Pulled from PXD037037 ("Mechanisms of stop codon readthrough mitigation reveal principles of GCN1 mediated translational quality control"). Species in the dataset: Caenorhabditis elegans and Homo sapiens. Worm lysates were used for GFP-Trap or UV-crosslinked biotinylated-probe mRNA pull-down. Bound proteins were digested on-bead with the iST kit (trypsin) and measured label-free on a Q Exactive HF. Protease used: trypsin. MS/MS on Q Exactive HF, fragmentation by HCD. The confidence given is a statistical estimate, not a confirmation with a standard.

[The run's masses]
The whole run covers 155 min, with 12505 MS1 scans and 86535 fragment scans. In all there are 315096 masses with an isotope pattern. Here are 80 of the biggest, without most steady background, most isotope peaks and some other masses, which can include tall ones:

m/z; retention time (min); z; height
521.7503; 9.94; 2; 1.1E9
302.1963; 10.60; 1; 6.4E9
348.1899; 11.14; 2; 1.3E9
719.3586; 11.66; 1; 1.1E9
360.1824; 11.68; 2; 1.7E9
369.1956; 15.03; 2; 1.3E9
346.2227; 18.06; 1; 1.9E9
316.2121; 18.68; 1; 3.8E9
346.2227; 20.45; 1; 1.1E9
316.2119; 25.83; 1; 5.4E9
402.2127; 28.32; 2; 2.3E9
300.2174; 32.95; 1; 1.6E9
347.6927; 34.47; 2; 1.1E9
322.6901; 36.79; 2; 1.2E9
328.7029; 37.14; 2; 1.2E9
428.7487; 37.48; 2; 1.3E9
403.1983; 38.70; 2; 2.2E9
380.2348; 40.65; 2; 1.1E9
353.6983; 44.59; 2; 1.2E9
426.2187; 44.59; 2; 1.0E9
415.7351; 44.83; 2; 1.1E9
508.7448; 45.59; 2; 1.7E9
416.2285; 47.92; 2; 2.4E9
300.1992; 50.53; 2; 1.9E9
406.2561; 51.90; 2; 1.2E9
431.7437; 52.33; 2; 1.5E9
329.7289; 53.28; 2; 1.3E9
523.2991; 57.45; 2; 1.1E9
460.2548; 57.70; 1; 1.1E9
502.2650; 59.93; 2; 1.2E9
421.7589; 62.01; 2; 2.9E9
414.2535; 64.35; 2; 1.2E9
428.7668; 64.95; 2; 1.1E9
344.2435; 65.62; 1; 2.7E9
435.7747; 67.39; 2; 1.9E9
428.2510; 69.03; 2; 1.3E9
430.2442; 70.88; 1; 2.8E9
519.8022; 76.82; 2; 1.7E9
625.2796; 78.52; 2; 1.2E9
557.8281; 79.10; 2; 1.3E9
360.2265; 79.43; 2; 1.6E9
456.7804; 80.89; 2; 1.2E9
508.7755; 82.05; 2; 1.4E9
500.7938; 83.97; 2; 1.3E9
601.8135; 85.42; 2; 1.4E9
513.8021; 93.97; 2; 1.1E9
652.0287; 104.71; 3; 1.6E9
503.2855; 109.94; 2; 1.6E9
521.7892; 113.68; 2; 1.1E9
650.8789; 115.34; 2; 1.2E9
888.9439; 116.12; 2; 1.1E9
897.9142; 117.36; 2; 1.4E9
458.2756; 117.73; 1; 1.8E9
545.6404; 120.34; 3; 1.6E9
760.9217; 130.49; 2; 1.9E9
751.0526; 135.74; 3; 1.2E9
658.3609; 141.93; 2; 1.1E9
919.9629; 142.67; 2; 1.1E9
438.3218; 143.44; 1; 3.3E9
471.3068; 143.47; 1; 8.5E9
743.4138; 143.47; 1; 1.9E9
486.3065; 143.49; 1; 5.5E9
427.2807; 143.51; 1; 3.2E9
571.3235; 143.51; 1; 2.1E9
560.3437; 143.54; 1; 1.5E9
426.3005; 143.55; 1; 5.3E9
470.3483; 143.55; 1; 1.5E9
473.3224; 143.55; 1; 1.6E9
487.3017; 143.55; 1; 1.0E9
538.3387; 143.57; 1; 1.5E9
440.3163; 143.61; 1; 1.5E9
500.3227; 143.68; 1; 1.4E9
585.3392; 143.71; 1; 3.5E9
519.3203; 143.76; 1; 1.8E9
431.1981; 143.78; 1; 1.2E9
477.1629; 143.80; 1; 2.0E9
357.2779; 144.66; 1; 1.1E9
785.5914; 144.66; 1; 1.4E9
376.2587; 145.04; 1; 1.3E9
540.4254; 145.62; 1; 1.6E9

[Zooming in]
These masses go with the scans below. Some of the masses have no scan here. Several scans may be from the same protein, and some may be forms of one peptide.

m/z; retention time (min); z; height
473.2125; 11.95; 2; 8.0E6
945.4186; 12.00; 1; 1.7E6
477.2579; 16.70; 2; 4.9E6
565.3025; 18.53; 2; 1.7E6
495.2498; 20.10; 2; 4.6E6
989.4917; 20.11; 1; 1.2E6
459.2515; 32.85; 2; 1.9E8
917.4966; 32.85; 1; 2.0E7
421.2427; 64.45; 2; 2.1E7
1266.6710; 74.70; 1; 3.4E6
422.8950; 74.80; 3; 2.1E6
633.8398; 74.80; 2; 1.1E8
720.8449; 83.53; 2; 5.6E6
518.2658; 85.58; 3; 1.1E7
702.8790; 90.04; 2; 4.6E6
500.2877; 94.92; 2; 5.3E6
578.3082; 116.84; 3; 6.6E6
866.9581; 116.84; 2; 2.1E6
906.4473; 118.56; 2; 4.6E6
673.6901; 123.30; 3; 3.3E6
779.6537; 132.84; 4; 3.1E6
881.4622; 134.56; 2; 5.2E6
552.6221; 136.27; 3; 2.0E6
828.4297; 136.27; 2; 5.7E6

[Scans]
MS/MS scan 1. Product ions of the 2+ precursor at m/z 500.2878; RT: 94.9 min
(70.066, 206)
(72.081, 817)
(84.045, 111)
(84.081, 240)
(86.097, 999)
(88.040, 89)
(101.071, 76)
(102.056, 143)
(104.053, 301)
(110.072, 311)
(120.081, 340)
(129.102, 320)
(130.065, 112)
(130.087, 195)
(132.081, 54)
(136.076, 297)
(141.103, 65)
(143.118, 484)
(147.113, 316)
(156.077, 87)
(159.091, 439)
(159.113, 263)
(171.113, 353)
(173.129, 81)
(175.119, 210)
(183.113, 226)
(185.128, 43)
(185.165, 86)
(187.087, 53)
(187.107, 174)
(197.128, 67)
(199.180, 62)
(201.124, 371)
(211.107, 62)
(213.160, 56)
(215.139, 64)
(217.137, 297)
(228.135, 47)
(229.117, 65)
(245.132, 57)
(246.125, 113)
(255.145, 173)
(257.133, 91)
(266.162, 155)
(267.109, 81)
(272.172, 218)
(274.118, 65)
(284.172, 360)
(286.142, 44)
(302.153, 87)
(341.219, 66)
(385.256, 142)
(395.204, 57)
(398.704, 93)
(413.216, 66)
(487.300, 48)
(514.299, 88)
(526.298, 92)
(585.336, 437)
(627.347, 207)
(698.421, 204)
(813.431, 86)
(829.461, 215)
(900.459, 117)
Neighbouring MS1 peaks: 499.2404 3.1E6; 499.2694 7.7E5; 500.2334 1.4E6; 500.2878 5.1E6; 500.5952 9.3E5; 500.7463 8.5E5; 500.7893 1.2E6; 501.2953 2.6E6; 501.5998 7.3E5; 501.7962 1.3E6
Interpreted peaks: 175.12 [y1 +R] | 272.17 [y2 +P] | 385.26 [y3 +I] | 514.30 [y4 +E] | 585.34 [y5 +A] | 698.42 [y6 +I] | 829.46 [y7 +M] | 171.11 [b2 +AV] | 302.15 [b3 +M] | 255.15 [y2-NH3] | 143.12 [a2] | 185.13 [internal IA] | 217.14 [internal MI-CO] | 245.13 [internal MI] | 70.07 [immonium P] | 72.08 [immonium V] | 84.05 [immonium E-H2O] | 86.10 [immonium L/I] | 102.06 [immonium E] | 104.05 [immonium M]
Putative IDs: {"AVMIAEIPR": 0.99}

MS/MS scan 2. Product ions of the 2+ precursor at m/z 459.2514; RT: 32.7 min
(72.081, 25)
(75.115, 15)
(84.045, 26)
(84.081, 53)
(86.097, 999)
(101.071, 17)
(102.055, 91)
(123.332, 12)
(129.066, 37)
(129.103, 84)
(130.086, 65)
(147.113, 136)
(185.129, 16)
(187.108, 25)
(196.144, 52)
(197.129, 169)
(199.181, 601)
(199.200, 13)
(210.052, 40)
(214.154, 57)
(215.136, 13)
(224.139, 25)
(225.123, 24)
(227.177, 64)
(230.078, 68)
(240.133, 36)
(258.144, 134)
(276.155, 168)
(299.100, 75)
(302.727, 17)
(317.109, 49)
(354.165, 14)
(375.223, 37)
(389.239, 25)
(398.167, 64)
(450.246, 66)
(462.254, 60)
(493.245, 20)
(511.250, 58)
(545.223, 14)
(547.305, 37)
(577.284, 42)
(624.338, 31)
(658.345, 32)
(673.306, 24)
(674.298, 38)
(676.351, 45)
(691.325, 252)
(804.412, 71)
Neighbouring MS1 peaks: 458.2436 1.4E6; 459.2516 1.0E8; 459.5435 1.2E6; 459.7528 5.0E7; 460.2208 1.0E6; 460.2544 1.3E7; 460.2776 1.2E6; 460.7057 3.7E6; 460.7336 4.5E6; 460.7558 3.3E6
Interpreted peaks: 147.11 [y1 +K] | 276.16 [y2 +E] | 375.22 [y3 +V] | 462.25 [y4 +S] | 577.28 [y5 +D] | 691.33 [y6 +N] | 804.41 [y7 +I] | 227.18 [b2 +LI] | 129.10 [y1-H2O] | 130.09 [y1-NH3] | 258.14 [y2-H2O] | 673.31 [y6-H2O] | 674.30 [y6-NH3] | 624.34 [b6-H2O] | 199.18 [a2] | 450.25 [prec-H2O++] | 187.11 [internal SV] | 230.08 [internal ND] | 299.10 [internal NDS-H2O] | 317.11 [internal NDS] | 72.08 [immonium V] | 84.05 [immonium E-H2O] | 84.08 [immonium K-NH3] | 86.10 [immonium L/I] | 102.06 [immonium E]
Putative IDs: {"LINDSVEK": 0.99}

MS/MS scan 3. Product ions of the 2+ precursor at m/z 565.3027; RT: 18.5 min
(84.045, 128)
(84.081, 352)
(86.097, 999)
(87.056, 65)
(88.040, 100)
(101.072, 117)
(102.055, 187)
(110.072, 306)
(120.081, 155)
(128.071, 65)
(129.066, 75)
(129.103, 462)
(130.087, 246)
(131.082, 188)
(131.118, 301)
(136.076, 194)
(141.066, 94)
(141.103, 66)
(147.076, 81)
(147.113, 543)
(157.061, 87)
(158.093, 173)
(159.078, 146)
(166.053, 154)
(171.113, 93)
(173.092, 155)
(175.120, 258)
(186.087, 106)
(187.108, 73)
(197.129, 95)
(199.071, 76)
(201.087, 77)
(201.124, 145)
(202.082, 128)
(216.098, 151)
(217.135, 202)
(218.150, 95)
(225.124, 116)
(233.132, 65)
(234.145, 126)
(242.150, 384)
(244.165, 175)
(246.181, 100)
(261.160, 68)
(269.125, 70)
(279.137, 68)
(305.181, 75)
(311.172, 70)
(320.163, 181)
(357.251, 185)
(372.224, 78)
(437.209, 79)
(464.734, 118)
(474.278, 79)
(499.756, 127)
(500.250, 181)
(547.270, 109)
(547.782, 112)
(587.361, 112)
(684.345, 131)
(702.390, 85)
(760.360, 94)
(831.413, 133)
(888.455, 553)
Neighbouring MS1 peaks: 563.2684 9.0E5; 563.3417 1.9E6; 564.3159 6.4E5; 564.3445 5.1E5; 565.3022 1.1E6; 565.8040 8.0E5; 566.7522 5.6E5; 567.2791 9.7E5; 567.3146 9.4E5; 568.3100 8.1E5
Interpreted peaks: 147.11 [y1 +K] | 474.28 [y4 +NGR] | 587.36 [y5 +L] | 702.39 [y6 +D] | 888.46 [y8 +GE] | 242.15 [b2 +LQ] | 129.10 [y1-H2O] | 130.09 [y1-NH3] | 499.76 [y9-H2O++] | 500.25 [y9-NH3++] | 225.12 [b2-NH3] | 84.05 [immonium E-H2O] | 84.08 [immonium K-NH3] | 86.10 [immonium L/I] | 87.06 [immonium N] | 88.04 [immonium D] | 101.07 [immonium Q] | 102.06 [immonium E]
Putative IDs: {"LQGEDLNGRK": 0.90}

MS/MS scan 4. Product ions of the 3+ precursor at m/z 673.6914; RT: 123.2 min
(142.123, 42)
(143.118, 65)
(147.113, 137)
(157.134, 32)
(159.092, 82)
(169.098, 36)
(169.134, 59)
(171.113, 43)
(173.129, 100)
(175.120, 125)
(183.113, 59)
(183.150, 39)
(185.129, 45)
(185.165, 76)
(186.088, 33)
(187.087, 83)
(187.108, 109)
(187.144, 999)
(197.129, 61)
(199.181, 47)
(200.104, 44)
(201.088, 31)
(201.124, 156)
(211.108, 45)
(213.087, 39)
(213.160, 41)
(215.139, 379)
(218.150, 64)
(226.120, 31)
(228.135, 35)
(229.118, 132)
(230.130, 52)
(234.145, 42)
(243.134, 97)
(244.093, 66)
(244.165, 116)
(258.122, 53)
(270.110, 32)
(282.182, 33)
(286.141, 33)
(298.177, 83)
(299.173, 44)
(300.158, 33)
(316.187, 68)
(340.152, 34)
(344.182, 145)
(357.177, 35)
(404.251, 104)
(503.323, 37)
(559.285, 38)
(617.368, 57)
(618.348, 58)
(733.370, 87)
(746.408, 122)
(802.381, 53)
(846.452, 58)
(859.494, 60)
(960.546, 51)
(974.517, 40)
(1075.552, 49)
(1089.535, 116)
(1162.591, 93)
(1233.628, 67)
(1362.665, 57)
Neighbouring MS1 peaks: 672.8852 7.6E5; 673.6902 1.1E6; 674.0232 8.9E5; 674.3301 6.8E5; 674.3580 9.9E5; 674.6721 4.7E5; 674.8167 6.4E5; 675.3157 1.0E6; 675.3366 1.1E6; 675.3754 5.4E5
Interpreted peaks: 147.11 [y1 +K] | 218.15 [y2 +A] | 404.25 [y3 +K[+58.0055]] | 503.32 [y4 +V] | 617.37 [y5 +N] | 746.41 [y6 +E] | 859.49 [y7 +I] | 960.55 [y8 +T] | 1075.55 [y9 +D] | 1162.59 [y10 +S] | 1233.63 [y11 +A] | 1362.67 [y12 +E] | 215.14 [b2 +TI] | 316.19 [b3 +T] | 201.12 [y2-NH3] | 197.13 [b2-H2O] | 298.18 [b3-H2O] | 187.14 [a2] | 201.09 [internal EA] | 211.11 [internal EV-H2O] | 229.12 [internal EV] | 243.13 [internal LE] | 244.09 [internal EN] | 300.16 [internal VEA] | 344.18 [internal TLE] | 357.18 [internal IEN]
Putative IDs: {"TITLEVEASDTIENVK[+58.0055]AK": 0.75}

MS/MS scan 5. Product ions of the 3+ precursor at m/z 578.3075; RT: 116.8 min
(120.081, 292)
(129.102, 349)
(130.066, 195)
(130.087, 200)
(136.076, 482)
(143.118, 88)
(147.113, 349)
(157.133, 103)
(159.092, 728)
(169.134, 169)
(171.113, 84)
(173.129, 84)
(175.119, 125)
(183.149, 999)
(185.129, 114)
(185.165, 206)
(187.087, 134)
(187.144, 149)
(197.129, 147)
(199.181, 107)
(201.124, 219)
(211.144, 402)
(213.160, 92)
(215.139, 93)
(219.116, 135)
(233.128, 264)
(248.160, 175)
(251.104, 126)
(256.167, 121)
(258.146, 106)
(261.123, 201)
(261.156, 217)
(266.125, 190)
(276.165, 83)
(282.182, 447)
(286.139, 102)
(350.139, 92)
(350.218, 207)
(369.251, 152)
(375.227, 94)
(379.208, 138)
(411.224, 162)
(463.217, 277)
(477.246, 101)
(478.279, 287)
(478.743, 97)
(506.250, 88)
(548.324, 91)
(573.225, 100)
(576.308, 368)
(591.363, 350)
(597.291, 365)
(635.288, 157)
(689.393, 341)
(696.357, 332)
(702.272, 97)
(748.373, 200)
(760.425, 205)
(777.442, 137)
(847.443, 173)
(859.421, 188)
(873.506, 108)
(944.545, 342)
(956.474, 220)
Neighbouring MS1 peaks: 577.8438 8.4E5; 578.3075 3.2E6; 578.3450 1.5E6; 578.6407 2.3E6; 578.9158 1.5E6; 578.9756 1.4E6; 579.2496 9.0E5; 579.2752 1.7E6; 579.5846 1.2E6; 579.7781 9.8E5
Interpreted peaks: 147.11 [y1 +K] | 248.16 [y2 +T] | 411.22 [y3 +Y] | 597.29 [y5 +GE] | 696.36 [y6 +V] | 859.42 [y7 +Y] | 956.47 [y8 +P] | 478.74 [y8++] | 213.16 [b2 +VI] | 350.22 [b3 +H] | 478.28 [b4 +Q] | 591.36 [b5 +L] | 777.44 [b6 +W] | 129.10 [y1-H2O] | 130.09 [y1-NH3] | 185.17 [a2] | 286.14 [internal VGE] | 379.21 [internal IHQ] | 136.08 [immonium Y] | 159.09 [immonium W]
Putative IDs: {"VIHQLWPYVGEYTK": 0.99}
Another precursor seems to contribute: LPEHVIPVVIEETEK, 3+, precursor 577.99. Ions: 211.14 [b2] | 477.25 [b4] | 506.25 [y4] | 635.29 [y5] | 748.37 [y6] | 847.44 [y7]

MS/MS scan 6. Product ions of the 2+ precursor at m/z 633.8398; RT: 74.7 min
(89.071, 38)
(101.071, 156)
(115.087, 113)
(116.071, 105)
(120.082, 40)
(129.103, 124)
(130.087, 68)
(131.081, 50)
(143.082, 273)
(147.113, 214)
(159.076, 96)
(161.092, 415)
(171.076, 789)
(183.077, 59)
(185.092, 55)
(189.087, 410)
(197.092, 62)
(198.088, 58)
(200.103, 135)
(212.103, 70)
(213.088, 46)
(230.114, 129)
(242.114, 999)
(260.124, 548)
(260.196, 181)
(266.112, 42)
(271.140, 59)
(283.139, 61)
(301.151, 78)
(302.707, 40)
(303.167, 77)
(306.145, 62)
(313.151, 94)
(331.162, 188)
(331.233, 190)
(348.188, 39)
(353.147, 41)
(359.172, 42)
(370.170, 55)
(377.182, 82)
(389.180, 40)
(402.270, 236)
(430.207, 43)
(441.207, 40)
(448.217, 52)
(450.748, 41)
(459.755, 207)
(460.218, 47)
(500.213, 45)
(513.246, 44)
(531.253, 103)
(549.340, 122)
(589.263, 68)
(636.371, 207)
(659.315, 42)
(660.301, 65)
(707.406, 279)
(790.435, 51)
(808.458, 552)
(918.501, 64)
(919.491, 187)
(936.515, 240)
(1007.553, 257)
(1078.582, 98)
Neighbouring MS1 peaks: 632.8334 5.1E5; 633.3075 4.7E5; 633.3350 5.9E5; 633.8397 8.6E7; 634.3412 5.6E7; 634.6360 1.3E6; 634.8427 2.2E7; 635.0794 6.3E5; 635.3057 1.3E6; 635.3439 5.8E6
Interpreted peaks: 147.11 [y1 +K] | 260.20 [y2 +L] | 331.23 [y3 +A] | 402.27 [y4 +A] | 549.34 [y5 +F] | 636.37 [y6 +S] | 707.41 [y7 +A] | 808.46 [y8 +T] | 936.52 [y9 +Q] | 1007.55 [y10 +A] | 1078.58 [y11 +A] | 189.09 [b2 +TS] | 260.12 [b3 +A] | 331.16 [b4 +A] | 129.10 [y1-H2O] | 130.09 [y1-NH3] | 918.50 [y9-H2O] | 919.49 [y9-NH3] | 459.76 [y9-H2O++] | 171.08 [b2-H2O] | 242.11 [b3-H2O] | 313.15 [b4-H2O] | 441.21 [b5-H2O] | 161.09 [a2] | 303.17 [a4] | 115.09 [internal AA-CO] | 131.08 [internal SA-CO] | 143.08 [internal AA] | 159.08 [internal SA] | 200.10 [internal AQ] | 212.10 [internal QT-H2O] | 230.11 [internal QT] | 271.14 [internal AAQ] | 283.14 [internal AQT-H2O] | 301.15 [internal AQT] | 306.15 [internal ASF] | 377.18 [internal ASFA] | 101.07 [immonium Q] | 120.08 [immonium F]
Putative IDs: {"TSAAQTASFAALK": 0.99}

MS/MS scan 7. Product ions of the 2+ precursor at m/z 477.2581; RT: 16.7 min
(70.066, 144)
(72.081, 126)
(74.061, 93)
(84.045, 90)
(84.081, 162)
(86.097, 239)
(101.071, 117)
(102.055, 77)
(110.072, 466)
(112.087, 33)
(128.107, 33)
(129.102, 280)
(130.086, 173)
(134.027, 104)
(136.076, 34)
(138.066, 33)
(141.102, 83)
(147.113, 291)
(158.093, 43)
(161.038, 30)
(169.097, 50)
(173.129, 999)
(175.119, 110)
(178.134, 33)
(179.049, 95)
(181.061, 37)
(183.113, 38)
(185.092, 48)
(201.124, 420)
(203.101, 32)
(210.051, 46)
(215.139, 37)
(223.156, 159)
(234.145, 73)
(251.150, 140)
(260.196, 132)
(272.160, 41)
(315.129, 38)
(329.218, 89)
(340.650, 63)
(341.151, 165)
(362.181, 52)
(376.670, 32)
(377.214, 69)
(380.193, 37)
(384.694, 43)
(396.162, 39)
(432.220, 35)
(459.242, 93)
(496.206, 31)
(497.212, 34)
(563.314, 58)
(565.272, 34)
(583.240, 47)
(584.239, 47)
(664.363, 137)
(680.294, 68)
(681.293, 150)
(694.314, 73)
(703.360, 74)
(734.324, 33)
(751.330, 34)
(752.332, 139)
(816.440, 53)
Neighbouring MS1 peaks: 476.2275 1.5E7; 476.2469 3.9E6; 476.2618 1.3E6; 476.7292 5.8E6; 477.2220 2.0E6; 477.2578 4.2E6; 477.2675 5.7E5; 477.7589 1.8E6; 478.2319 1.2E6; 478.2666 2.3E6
Interpreted peaks: 147.11 [y1 +K] | 260.20 [y2 +L] | 703.36 [y6] | 816.44 [y7 +L] | 251.15 [b2 +HL] | 380.19 [b3 +E] | 565.27 [b5 +GQ] | 694.31 [b6 +E] | 129.10 [y1-H2O] | 130.09 [y1-NH3] | 362.18 [b3-H2O] | 223.16 [a2] | 315.13 [internal EGQ] | 84.05 [immonium E-H2O] | 84.08 [immonium K-NH3] | 86.10 [immonium L/I] | 101.07 [immonium Q] | 102.06 [immonium E] | 110.07 [immonium H]
Putative IDs: {"HLEGQELK": 0.99}

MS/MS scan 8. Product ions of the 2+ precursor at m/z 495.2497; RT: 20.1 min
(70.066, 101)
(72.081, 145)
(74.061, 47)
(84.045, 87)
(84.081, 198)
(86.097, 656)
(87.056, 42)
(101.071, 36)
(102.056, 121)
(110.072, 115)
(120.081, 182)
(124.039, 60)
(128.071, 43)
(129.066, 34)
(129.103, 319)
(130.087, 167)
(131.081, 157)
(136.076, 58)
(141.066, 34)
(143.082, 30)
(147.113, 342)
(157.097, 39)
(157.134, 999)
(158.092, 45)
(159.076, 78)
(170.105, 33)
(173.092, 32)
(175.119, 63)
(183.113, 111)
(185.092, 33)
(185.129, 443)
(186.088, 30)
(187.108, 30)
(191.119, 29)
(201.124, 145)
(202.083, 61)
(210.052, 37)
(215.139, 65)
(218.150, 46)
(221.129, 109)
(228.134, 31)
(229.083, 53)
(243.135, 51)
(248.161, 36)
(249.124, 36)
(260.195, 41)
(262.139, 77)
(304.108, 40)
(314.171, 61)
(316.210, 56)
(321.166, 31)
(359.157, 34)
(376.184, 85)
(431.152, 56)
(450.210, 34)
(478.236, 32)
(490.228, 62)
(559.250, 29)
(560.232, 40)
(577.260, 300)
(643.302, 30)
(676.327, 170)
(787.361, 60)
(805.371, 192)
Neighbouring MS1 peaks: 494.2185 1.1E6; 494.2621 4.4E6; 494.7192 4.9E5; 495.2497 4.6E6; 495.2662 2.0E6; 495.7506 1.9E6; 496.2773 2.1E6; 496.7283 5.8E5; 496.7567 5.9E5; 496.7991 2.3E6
Interpreted peaks: 147.11 [y1 +K] | 262.14 [y2 +D] | 376.18 [y3 +N] | 490.23 [y4 +N] | 577.26 [y5 +S] | 676.33 [y6 +V] | 805.37 [y7 +E] | 185.13 [b2 +AL] | 314.17 [b3 +E] | 129.10 [y1-H2O] | 130.09 [y1-NH3] | 359.16 [y3-NH3] | 559.25 [y5-H2O] | 560.23 [y5-NH3] | 787.36 [y7-H2O] | 157.13 [a2] | 187.11 [internal VS] | 202.08 [internal SN] | 215.14 [internal LE-CO] | 243.14 [internal LE] | 431.15 [internal SNND] | 72.08 [immonium V] | 84.05 [immonium E-H2O] | 84.08 [immonium K-NH3] | 86.10 [immonium L/I] | 87.06 [immonium N] | 102.06 [immonium E]
Putative IDs: {"ALEVSNNDK": 0.99}

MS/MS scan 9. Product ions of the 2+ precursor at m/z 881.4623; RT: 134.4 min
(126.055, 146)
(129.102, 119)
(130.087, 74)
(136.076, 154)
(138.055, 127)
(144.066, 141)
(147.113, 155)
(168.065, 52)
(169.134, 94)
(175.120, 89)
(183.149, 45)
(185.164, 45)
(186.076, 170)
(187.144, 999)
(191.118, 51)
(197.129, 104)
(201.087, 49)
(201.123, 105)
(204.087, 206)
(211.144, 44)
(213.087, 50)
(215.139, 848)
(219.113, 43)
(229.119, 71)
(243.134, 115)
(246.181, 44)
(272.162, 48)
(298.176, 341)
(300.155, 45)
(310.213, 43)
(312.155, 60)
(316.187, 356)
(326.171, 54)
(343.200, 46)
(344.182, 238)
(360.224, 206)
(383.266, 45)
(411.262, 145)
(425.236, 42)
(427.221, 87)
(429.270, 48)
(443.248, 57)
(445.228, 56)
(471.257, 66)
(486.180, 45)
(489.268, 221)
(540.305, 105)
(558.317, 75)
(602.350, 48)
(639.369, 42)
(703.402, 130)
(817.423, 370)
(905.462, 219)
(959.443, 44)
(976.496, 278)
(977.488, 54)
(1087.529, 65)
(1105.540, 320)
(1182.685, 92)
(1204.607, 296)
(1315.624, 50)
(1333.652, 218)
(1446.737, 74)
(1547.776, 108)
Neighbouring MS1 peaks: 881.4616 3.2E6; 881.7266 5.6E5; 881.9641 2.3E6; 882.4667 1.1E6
Interpreted peaks: 147.11 [y1 +K] | 246.18 [y2 +V] | 360.22 [y3 +N] | 489.27 [y4 +E] | 602.35 [y5 +I] | 703.40 [y6 +T] | 905.46 [y8 +SD] | 976.50 [y9 +A] | 1105.54 [y10 +E] | 1204.61 [y11 +V] | 1333.65 [y12 +E] | 1446.74 [y13 +L] | 1547.78 [y14 +T] | 215.14 [b2 +TI] | 316.19 [b3 +T] | 429.27 [b4 +L] | 558.32 [b5 +E] | 129.10 [y1-H2O] | 130.09 [y1-NH3] | 343.20 [y3-NH3] | 471.26 [y4-H2O] | 1087.53 [y10-H2O] | 197.13 [b2-H2O] | 298.18 [b3-H2O] | 411.26 [b4-H2O] | 540.31 [b5-H2O] | 639.37 [b6-H2O] | 187.14 [a2] | 201.09 [internal EA] | 201.12 [internal EV-CO] | 229.12 [internal EV] | 243.13 [internal LE] | 300.16 [internal VEA] | 326.17 [internal TLE-H2O] | 344.18 [internal TLE] | 443.25 [internal TLEV]
Putative IDs: {"TITLEVEASDTIENVK": 0.99}

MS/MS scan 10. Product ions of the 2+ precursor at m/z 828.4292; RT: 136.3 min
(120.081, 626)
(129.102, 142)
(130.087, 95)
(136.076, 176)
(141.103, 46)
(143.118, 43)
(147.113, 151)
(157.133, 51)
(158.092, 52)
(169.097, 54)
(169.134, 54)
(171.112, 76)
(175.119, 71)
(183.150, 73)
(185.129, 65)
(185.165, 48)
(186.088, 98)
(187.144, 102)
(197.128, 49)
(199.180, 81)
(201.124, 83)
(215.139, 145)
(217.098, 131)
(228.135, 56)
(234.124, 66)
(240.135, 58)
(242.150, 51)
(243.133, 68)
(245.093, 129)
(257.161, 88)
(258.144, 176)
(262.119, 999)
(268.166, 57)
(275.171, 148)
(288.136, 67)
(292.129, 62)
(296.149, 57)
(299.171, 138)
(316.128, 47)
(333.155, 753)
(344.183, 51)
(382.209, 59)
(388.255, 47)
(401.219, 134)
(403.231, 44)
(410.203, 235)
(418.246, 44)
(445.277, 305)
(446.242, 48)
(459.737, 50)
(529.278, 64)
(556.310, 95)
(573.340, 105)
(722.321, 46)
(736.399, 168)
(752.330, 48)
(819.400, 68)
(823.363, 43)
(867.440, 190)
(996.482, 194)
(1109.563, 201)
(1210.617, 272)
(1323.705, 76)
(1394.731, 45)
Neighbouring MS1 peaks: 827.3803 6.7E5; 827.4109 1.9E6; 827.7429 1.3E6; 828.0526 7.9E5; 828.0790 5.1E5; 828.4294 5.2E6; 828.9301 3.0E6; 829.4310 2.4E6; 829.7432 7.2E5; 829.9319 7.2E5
Interpreted peaks: 147.11 [y1 +K] | 275.17 [y2 +Q] | 388.26 [y3 +I] | 445.28 [y4 +G] | 573.34 [y5 +Q] | 736.40 [y6 +Y] | 867.44 [y7 +M] | 996.48 [y8 +E] | 1109.56 [y9 +L] | 1210.62 [y10 +T] | 1323.71 [y11 +L] | 1394.73 [y12 +A] | 262.12 [b2 +FN] | 333.16 [b3 +A] | 446.24 [b4 +L] | 129.10 [y1-H2O] | 130.09 [y1-NH3] | 257.16 [y2-H2O] | 258.14 [y2-NH3] | 556.31 [y5-NH3] | 245.09 [b2-NH3] | 316.13 [b3-NH3] | 529.28 [b5-H2O] | 234.12 [a2] | 418.25 [a4] | 143.12 [internal GI-CO] | 157.13 [internal AL-CO] | 158.09 [internal NA-CO] | 171.11 [internal GI] | 185.13 [internal AL] | 186.09 [internal NA] | 187.14 [internal LT-CO] | 197.13 [internal LT-H2O] | 215.14 [internal LT] | 242.15 [internal IQ] | 243.13 [internal LE] | 292.13 [internal YQ] | 299.17 [internal NAL] | 344.18 [internal TLE] | 120.08 [immonium F] | 136.08 [immonium Y]
Putative IDs: {"FNALTLEMYQGIQK": 0.99}

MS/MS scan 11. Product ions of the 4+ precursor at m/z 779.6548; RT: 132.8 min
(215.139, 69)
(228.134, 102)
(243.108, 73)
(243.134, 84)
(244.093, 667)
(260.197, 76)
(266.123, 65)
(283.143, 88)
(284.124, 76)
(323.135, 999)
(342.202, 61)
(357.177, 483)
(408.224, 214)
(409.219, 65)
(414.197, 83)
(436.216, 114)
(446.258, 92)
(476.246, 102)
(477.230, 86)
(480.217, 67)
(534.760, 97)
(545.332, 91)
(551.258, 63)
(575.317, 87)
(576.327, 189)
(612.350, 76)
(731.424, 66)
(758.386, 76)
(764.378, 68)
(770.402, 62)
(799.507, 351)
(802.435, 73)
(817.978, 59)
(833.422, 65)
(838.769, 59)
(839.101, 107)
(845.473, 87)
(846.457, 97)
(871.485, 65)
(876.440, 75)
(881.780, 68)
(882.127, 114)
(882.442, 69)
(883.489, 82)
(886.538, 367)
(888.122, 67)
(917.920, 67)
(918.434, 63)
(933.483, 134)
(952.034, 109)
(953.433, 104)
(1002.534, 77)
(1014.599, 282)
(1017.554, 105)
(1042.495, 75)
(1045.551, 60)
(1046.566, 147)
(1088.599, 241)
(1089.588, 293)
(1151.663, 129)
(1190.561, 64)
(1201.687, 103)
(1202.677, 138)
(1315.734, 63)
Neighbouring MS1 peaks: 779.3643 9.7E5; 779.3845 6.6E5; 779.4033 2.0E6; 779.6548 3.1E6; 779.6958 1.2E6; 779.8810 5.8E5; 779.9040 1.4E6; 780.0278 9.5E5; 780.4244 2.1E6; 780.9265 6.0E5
Interpreted peaks: 799.51 [y7] | 886.54 [y8 +S] | 1014.60 [y9 +Q] | 1151.66 [y10 +H] | 576.33 [y10++] | 817.98 [y15++] | 883.49 [y16++ +M] | 952.03 [y17++ +H] | 1017.55 [y18++ +M] | 953.43 [b8] | 323.14 [b3-H2O] | 436.22 [b4-H2O] | 1042.50 [b18-NH3++] | 357.18 [internal NLE]
Putative IDs: {"EPNLEQNQQMHMLTLGVHQSPIVITTR with an M+1 precursor": 0.90}

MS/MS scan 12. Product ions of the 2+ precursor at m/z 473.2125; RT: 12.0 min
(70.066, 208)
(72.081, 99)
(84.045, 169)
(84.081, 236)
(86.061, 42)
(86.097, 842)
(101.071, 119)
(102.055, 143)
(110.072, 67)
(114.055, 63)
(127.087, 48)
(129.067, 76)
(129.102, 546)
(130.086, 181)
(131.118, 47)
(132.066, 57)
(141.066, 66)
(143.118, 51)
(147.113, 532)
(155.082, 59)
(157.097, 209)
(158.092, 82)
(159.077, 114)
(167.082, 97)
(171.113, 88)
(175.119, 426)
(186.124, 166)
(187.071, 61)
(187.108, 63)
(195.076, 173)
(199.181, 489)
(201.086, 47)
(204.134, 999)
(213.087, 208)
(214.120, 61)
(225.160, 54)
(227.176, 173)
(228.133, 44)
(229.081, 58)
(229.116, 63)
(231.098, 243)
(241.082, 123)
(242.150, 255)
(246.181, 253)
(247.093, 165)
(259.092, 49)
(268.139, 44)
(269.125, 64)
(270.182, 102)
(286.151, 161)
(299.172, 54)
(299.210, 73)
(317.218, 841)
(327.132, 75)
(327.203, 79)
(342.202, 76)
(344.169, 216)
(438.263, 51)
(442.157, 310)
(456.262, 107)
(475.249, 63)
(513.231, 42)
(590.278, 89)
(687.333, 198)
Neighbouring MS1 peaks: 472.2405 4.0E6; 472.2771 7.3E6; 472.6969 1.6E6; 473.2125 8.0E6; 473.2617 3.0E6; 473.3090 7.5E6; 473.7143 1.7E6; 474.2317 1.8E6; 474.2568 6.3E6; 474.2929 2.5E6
Interpreted peaks: 147.11 [y1 +K] | 246.18 [y2 +V] | 475.25 [y4 +ND] | 590.28 [y5 +D] | 687.33 [y6 +P] | 344.17 [y6++] | 259.09 [b2 +EE] | 129.10 [y1-H2O] | 130.09 [y1-NH3] | 241.08 [b2-H2O] | 102.06 [a1] | 231.10 [a2] | 327.13 [internal PDN] | 442.16 [internal PDND] | 70.07 [immonium P] | 72.08 [immonium V] | 84.05 [immonium E-H2O] | 84.08 [immonium K-NH3]
Putative IDs: {"EEPDNDVK": 0.99}

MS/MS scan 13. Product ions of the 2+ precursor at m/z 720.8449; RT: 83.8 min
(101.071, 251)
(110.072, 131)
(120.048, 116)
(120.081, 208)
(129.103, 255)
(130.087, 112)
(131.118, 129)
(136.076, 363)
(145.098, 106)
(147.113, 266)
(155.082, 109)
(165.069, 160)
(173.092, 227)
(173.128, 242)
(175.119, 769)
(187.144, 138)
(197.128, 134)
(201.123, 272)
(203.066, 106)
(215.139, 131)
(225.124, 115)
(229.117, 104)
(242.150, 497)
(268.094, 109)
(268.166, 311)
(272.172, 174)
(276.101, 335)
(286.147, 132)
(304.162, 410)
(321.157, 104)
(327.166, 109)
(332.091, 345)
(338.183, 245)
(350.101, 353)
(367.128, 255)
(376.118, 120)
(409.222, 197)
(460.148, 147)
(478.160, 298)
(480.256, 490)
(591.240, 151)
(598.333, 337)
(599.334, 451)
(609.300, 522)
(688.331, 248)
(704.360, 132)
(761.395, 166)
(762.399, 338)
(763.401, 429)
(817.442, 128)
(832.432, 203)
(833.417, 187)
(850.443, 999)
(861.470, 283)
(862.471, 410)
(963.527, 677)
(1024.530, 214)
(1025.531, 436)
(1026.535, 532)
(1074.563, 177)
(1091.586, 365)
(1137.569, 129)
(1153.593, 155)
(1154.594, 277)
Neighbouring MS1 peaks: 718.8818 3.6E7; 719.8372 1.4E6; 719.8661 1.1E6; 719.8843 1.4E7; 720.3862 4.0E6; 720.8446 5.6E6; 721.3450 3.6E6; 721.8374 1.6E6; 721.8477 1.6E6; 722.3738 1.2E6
Interpreted peaks: 175.12 [y1 +R] | 338.18 [y2 +Y] | 409.22 [y3 +A] | 480.26 [y4 +A] | 609.30 [y5 +E] | 850.44 [y7 +QL] | 963.53 [y8 +L] | 1091.59 [y9 +Q] | 203.07 [b2 +DS] | 350.10 [b3 +M[+15.9949]] | 478.16 [b4 +Q] | 591.24 [b5 +L] | 321.16 [y2-NH3] | 832.43 [y7-H2O] | 833.42 [y7-NH3] | 1074.56 [y9-NH3] | 332.09 [b3-H2O] | 460.15 [b4-H2O] | 242.15 [internal QL] | 276.10 [internal M[+15.9949]Q] | 101.07 [immonium Q] | 136.08 [immonium Y]
Putative IDs: {"DSM[+15.9949]QLQLEAAYR": 0.99}

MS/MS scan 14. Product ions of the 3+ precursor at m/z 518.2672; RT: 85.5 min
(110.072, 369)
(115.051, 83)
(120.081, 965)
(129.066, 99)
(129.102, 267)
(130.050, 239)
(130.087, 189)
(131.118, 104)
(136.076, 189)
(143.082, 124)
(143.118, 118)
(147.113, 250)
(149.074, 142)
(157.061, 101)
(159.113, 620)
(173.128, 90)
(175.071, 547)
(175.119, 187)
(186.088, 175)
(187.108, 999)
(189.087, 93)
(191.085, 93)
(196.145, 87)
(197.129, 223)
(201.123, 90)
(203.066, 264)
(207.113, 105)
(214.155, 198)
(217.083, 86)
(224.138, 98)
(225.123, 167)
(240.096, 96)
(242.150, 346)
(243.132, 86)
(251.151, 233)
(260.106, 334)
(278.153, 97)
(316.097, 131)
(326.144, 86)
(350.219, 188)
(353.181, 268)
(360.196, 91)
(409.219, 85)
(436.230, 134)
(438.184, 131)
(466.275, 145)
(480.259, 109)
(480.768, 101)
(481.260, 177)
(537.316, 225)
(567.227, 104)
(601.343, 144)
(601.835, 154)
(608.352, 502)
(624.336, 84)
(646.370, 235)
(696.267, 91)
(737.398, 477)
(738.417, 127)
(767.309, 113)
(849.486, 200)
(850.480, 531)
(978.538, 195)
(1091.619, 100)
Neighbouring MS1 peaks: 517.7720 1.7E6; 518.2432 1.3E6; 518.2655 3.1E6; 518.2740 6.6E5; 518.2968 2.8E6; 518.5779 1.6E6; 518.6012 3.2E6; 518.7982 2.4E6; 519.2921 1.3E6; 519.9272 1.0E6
Interpreted peaks: 147.11 [y1 +K] | 466.28 [y3 +YR] | 537.32 [y4 +A] | 608.35 [y5 +A] | 737.40 [y6 +E] | 850.48 [y7 +L] | 978.54 [y8 +Q] | 1091.62 [y9 +L] | 203.07 [b2 +DS] | 129.10 [y1-H2O] | 130.09 [y1-NH3] | 360.20 [y6-H2O++] | 480.77 [y8-H2O++] | 481.26 [y8-NH3++] | 601.34 [y10-H2O++] | 601.84 [y10-NH3++] | 316.10 [b3-H2O] | 175.07 [a2] | 136.08 [immonium Y]
Putative IDs: {"DSMQLQLEAAYRK": 0.99}

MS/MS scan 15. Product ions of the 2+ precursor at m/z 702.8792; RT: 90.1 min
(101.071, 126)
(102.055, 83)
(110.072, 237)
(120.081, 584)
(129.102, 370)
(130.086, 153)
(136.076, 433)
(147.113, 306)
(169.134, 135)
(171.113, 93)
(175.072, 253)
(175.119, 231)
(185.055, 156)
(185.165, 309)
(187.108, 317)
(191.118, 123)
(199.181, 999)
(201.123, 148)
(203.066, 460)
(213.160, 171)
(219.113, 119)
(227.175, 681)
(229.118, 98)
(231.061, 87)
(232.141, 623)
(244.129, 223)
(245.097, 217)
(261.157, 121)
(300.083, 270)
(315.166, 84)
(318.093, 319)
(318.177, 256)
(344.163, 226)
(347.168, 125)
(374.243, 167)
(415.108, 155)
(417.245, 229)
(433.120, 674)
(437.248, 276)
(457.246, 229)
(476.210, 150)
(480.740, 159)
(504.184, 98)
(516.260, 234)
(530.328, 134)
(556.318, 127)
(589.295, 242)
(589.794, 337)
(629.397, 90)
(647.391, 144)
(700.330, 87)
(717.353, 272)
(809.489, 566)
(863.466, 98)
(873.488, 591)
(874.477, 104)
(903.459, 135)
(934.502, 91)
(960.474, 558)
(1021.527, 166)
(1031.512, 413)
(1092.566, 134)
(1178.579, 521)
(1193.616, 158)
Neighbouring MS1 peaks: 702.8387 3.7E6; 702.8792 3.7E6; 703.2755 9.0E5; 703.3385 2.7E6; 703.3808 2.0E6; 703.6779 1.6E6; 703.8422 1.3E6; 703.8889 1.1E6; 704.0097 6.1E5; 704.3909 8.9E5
Interpreted peaks: 175.12 [y1 +R] | 232.14 [y2 +G] | 347.17 [y3 +D] | 476.21 [y4 +E] | 589.30 [y5 +L] | 717.35 [y6 +Q] | 903.46 [y7 +K[+58.0055]] | 960.47 [y8 +G] | 480.74 [y8++] | 1031.51 [y9 +A] | 516.26 [y9++] | 1178.58 [y10 +F] | 589.79 [y10++] | 227.18 [b2 +LI] | 374.24 [b3 +F] | 700.33 [y6-NH3] | 199.18 [a2] | 315.17 [internal AGK[+58.0055]] | 101.07 [immonium Q] | 102.06 [immonium E] | 120.08 [immonium F]
Putative IDs: {"LIFAGK[+58.0055]QLEDGR": 0.75}

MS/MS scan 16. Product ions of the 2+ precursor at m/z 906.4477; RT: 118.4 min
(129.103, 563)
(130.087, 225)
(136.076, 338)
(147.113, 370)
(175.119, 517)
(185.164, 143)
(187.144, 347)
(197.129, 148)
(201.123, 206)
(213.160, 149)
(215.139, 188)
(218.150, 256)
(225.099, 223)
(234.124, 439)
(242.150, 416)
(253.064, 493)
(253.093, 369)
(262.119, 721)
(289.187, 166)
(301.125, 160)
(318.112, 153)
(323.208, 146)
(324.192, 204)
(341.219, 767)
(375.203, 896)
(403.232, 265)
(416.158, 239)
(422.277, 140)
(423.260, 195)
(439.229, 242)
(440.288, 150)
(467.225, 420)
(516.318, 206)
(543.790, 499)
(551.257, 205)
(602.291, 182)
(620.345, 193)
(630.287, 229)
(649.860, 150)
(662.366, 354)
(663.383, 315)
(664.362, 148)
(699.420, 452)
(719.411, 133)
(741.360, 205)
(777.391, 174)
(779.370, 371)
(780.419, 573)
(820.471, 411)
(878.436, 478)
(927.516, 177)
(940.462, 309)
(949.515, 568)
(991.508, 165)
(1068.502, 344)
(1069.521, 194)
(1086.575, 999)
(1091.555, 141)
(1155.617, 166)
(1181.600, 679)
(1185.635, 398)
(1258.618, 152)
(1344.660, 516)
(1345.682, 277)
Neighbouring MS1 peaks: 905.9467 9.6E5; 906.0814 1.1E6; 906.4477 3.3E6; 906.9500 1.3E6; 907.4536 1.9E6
Interpreted peaks: 175.12 [y1 +R] | 662.37 [y5] | 777.39 [y6 +D] | 940.46 [y7 +Y] | 1068.50 [y8 +Q] | 1181.60 [y9 +L] | 1344.66 [y10 +Y] | 741.36 [y11++ +H] | 215.14 [b2 +TI] | 467.23 [b4 +DH] | 630.29 [b5 +Y] | 197.13 [b2-H2O] | 187.14 [a2] | 439.23 [a4] | 602.29 [a5] | 416.16 [internal DHY] | 136.08 [immonium Y]
Putative IDs: {"TIDHYLQYDC[+57.0215]LLTR with an M+1 precursor": 0.99}

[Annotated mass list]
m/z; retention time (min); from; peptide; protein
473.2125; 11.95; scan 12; EEPDNDVK; ech-4
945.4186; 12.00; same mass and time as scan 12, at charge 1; EEPDNDVK; ech-4
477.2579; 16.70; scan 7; HLEGQELK; esyt-2
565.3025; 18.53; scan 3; LQGEDLNGRK; rsp-2
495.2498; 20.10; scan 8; ALEVSNNDK; ech-4
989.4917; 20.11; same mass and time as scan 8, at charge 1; ALEVSNNDK; ech-4
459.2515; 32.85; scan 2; LINDSVEK; asb-1
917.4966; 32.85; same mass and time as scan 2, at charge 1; LINDSVEK; asb-1
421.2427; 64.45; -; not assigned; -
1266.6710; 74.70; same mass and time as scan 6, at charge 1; TSAAQTASFAALK; asb-1
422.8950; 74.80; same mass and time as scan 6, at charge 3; TSAAQTASFAALK; asb-1
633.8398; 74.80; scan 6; TSAAQTASFAALK; asb-1
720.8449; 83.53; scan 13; DSM[+15.9949]QLQLEAAYR; asb-1
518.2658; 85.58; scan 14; DSMQLQLEAAYRK; asb-1
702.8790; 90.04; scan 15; LIFAGK[+58.0055]QLEDGR (uncertain); ubq-2 (or a close relative), if the peptide is right
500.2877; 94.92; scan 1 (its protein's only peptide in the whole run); AVMIAEIPR; Decapping nuclease (Q9U2B4) (rests on one peptide)
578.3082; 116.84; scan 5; VIHQLWPYVGEYTK; esyt-2
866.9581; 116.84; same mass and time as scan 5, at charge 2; VIHQLWPYVGEYTK; esyt-2
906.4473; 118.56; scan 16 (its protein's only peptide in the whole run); TIDHYLQYDC[+57.0215]LLTR with an M+1 precursor; cept-2 (rests on one peptide)
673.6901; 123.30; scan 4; TITLEVEASDTIENVK[+58.0055]AK (uncertain); ubq-2 (or a close relative), if the peptide is right
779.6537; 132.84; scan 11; EPNLEQNQQMHMLTLGVHQSPIVITTR with an M+1 precursor; esyt-2
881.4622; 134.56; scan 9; TITLEVEASDTIENVK; ubq-2 (or a close relative)
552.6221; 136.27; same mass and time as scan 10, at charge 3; FNALTLEMYQGIQK; ech-4
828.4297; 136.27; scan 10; FNALTLEMYQGIQK; ech-4

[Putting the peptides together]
- Scans 2, 6, 13 and 14: 4 peptides of ATP synthase F(0) complex subunit B1, mitochondrial (asb-1, Q20053). These scans cover residues 203-215, 224-236 and 270-277 of its 301 residues.
- Scans 5, 7 and 11: 3 peptides of C2 domain-containing protein (esyt-2, A0A679L8R0). These scans cover residues 93-106, 480-487 and 512-538 of its 808 residues.
- Scans 8, 10 and 12: 3 peptides of Delta(3),Delta(2)-enoyl-CoA isomerase (ech-4, Q09603). These scans cover residues 41-48 and 148-170 of its 385 residues.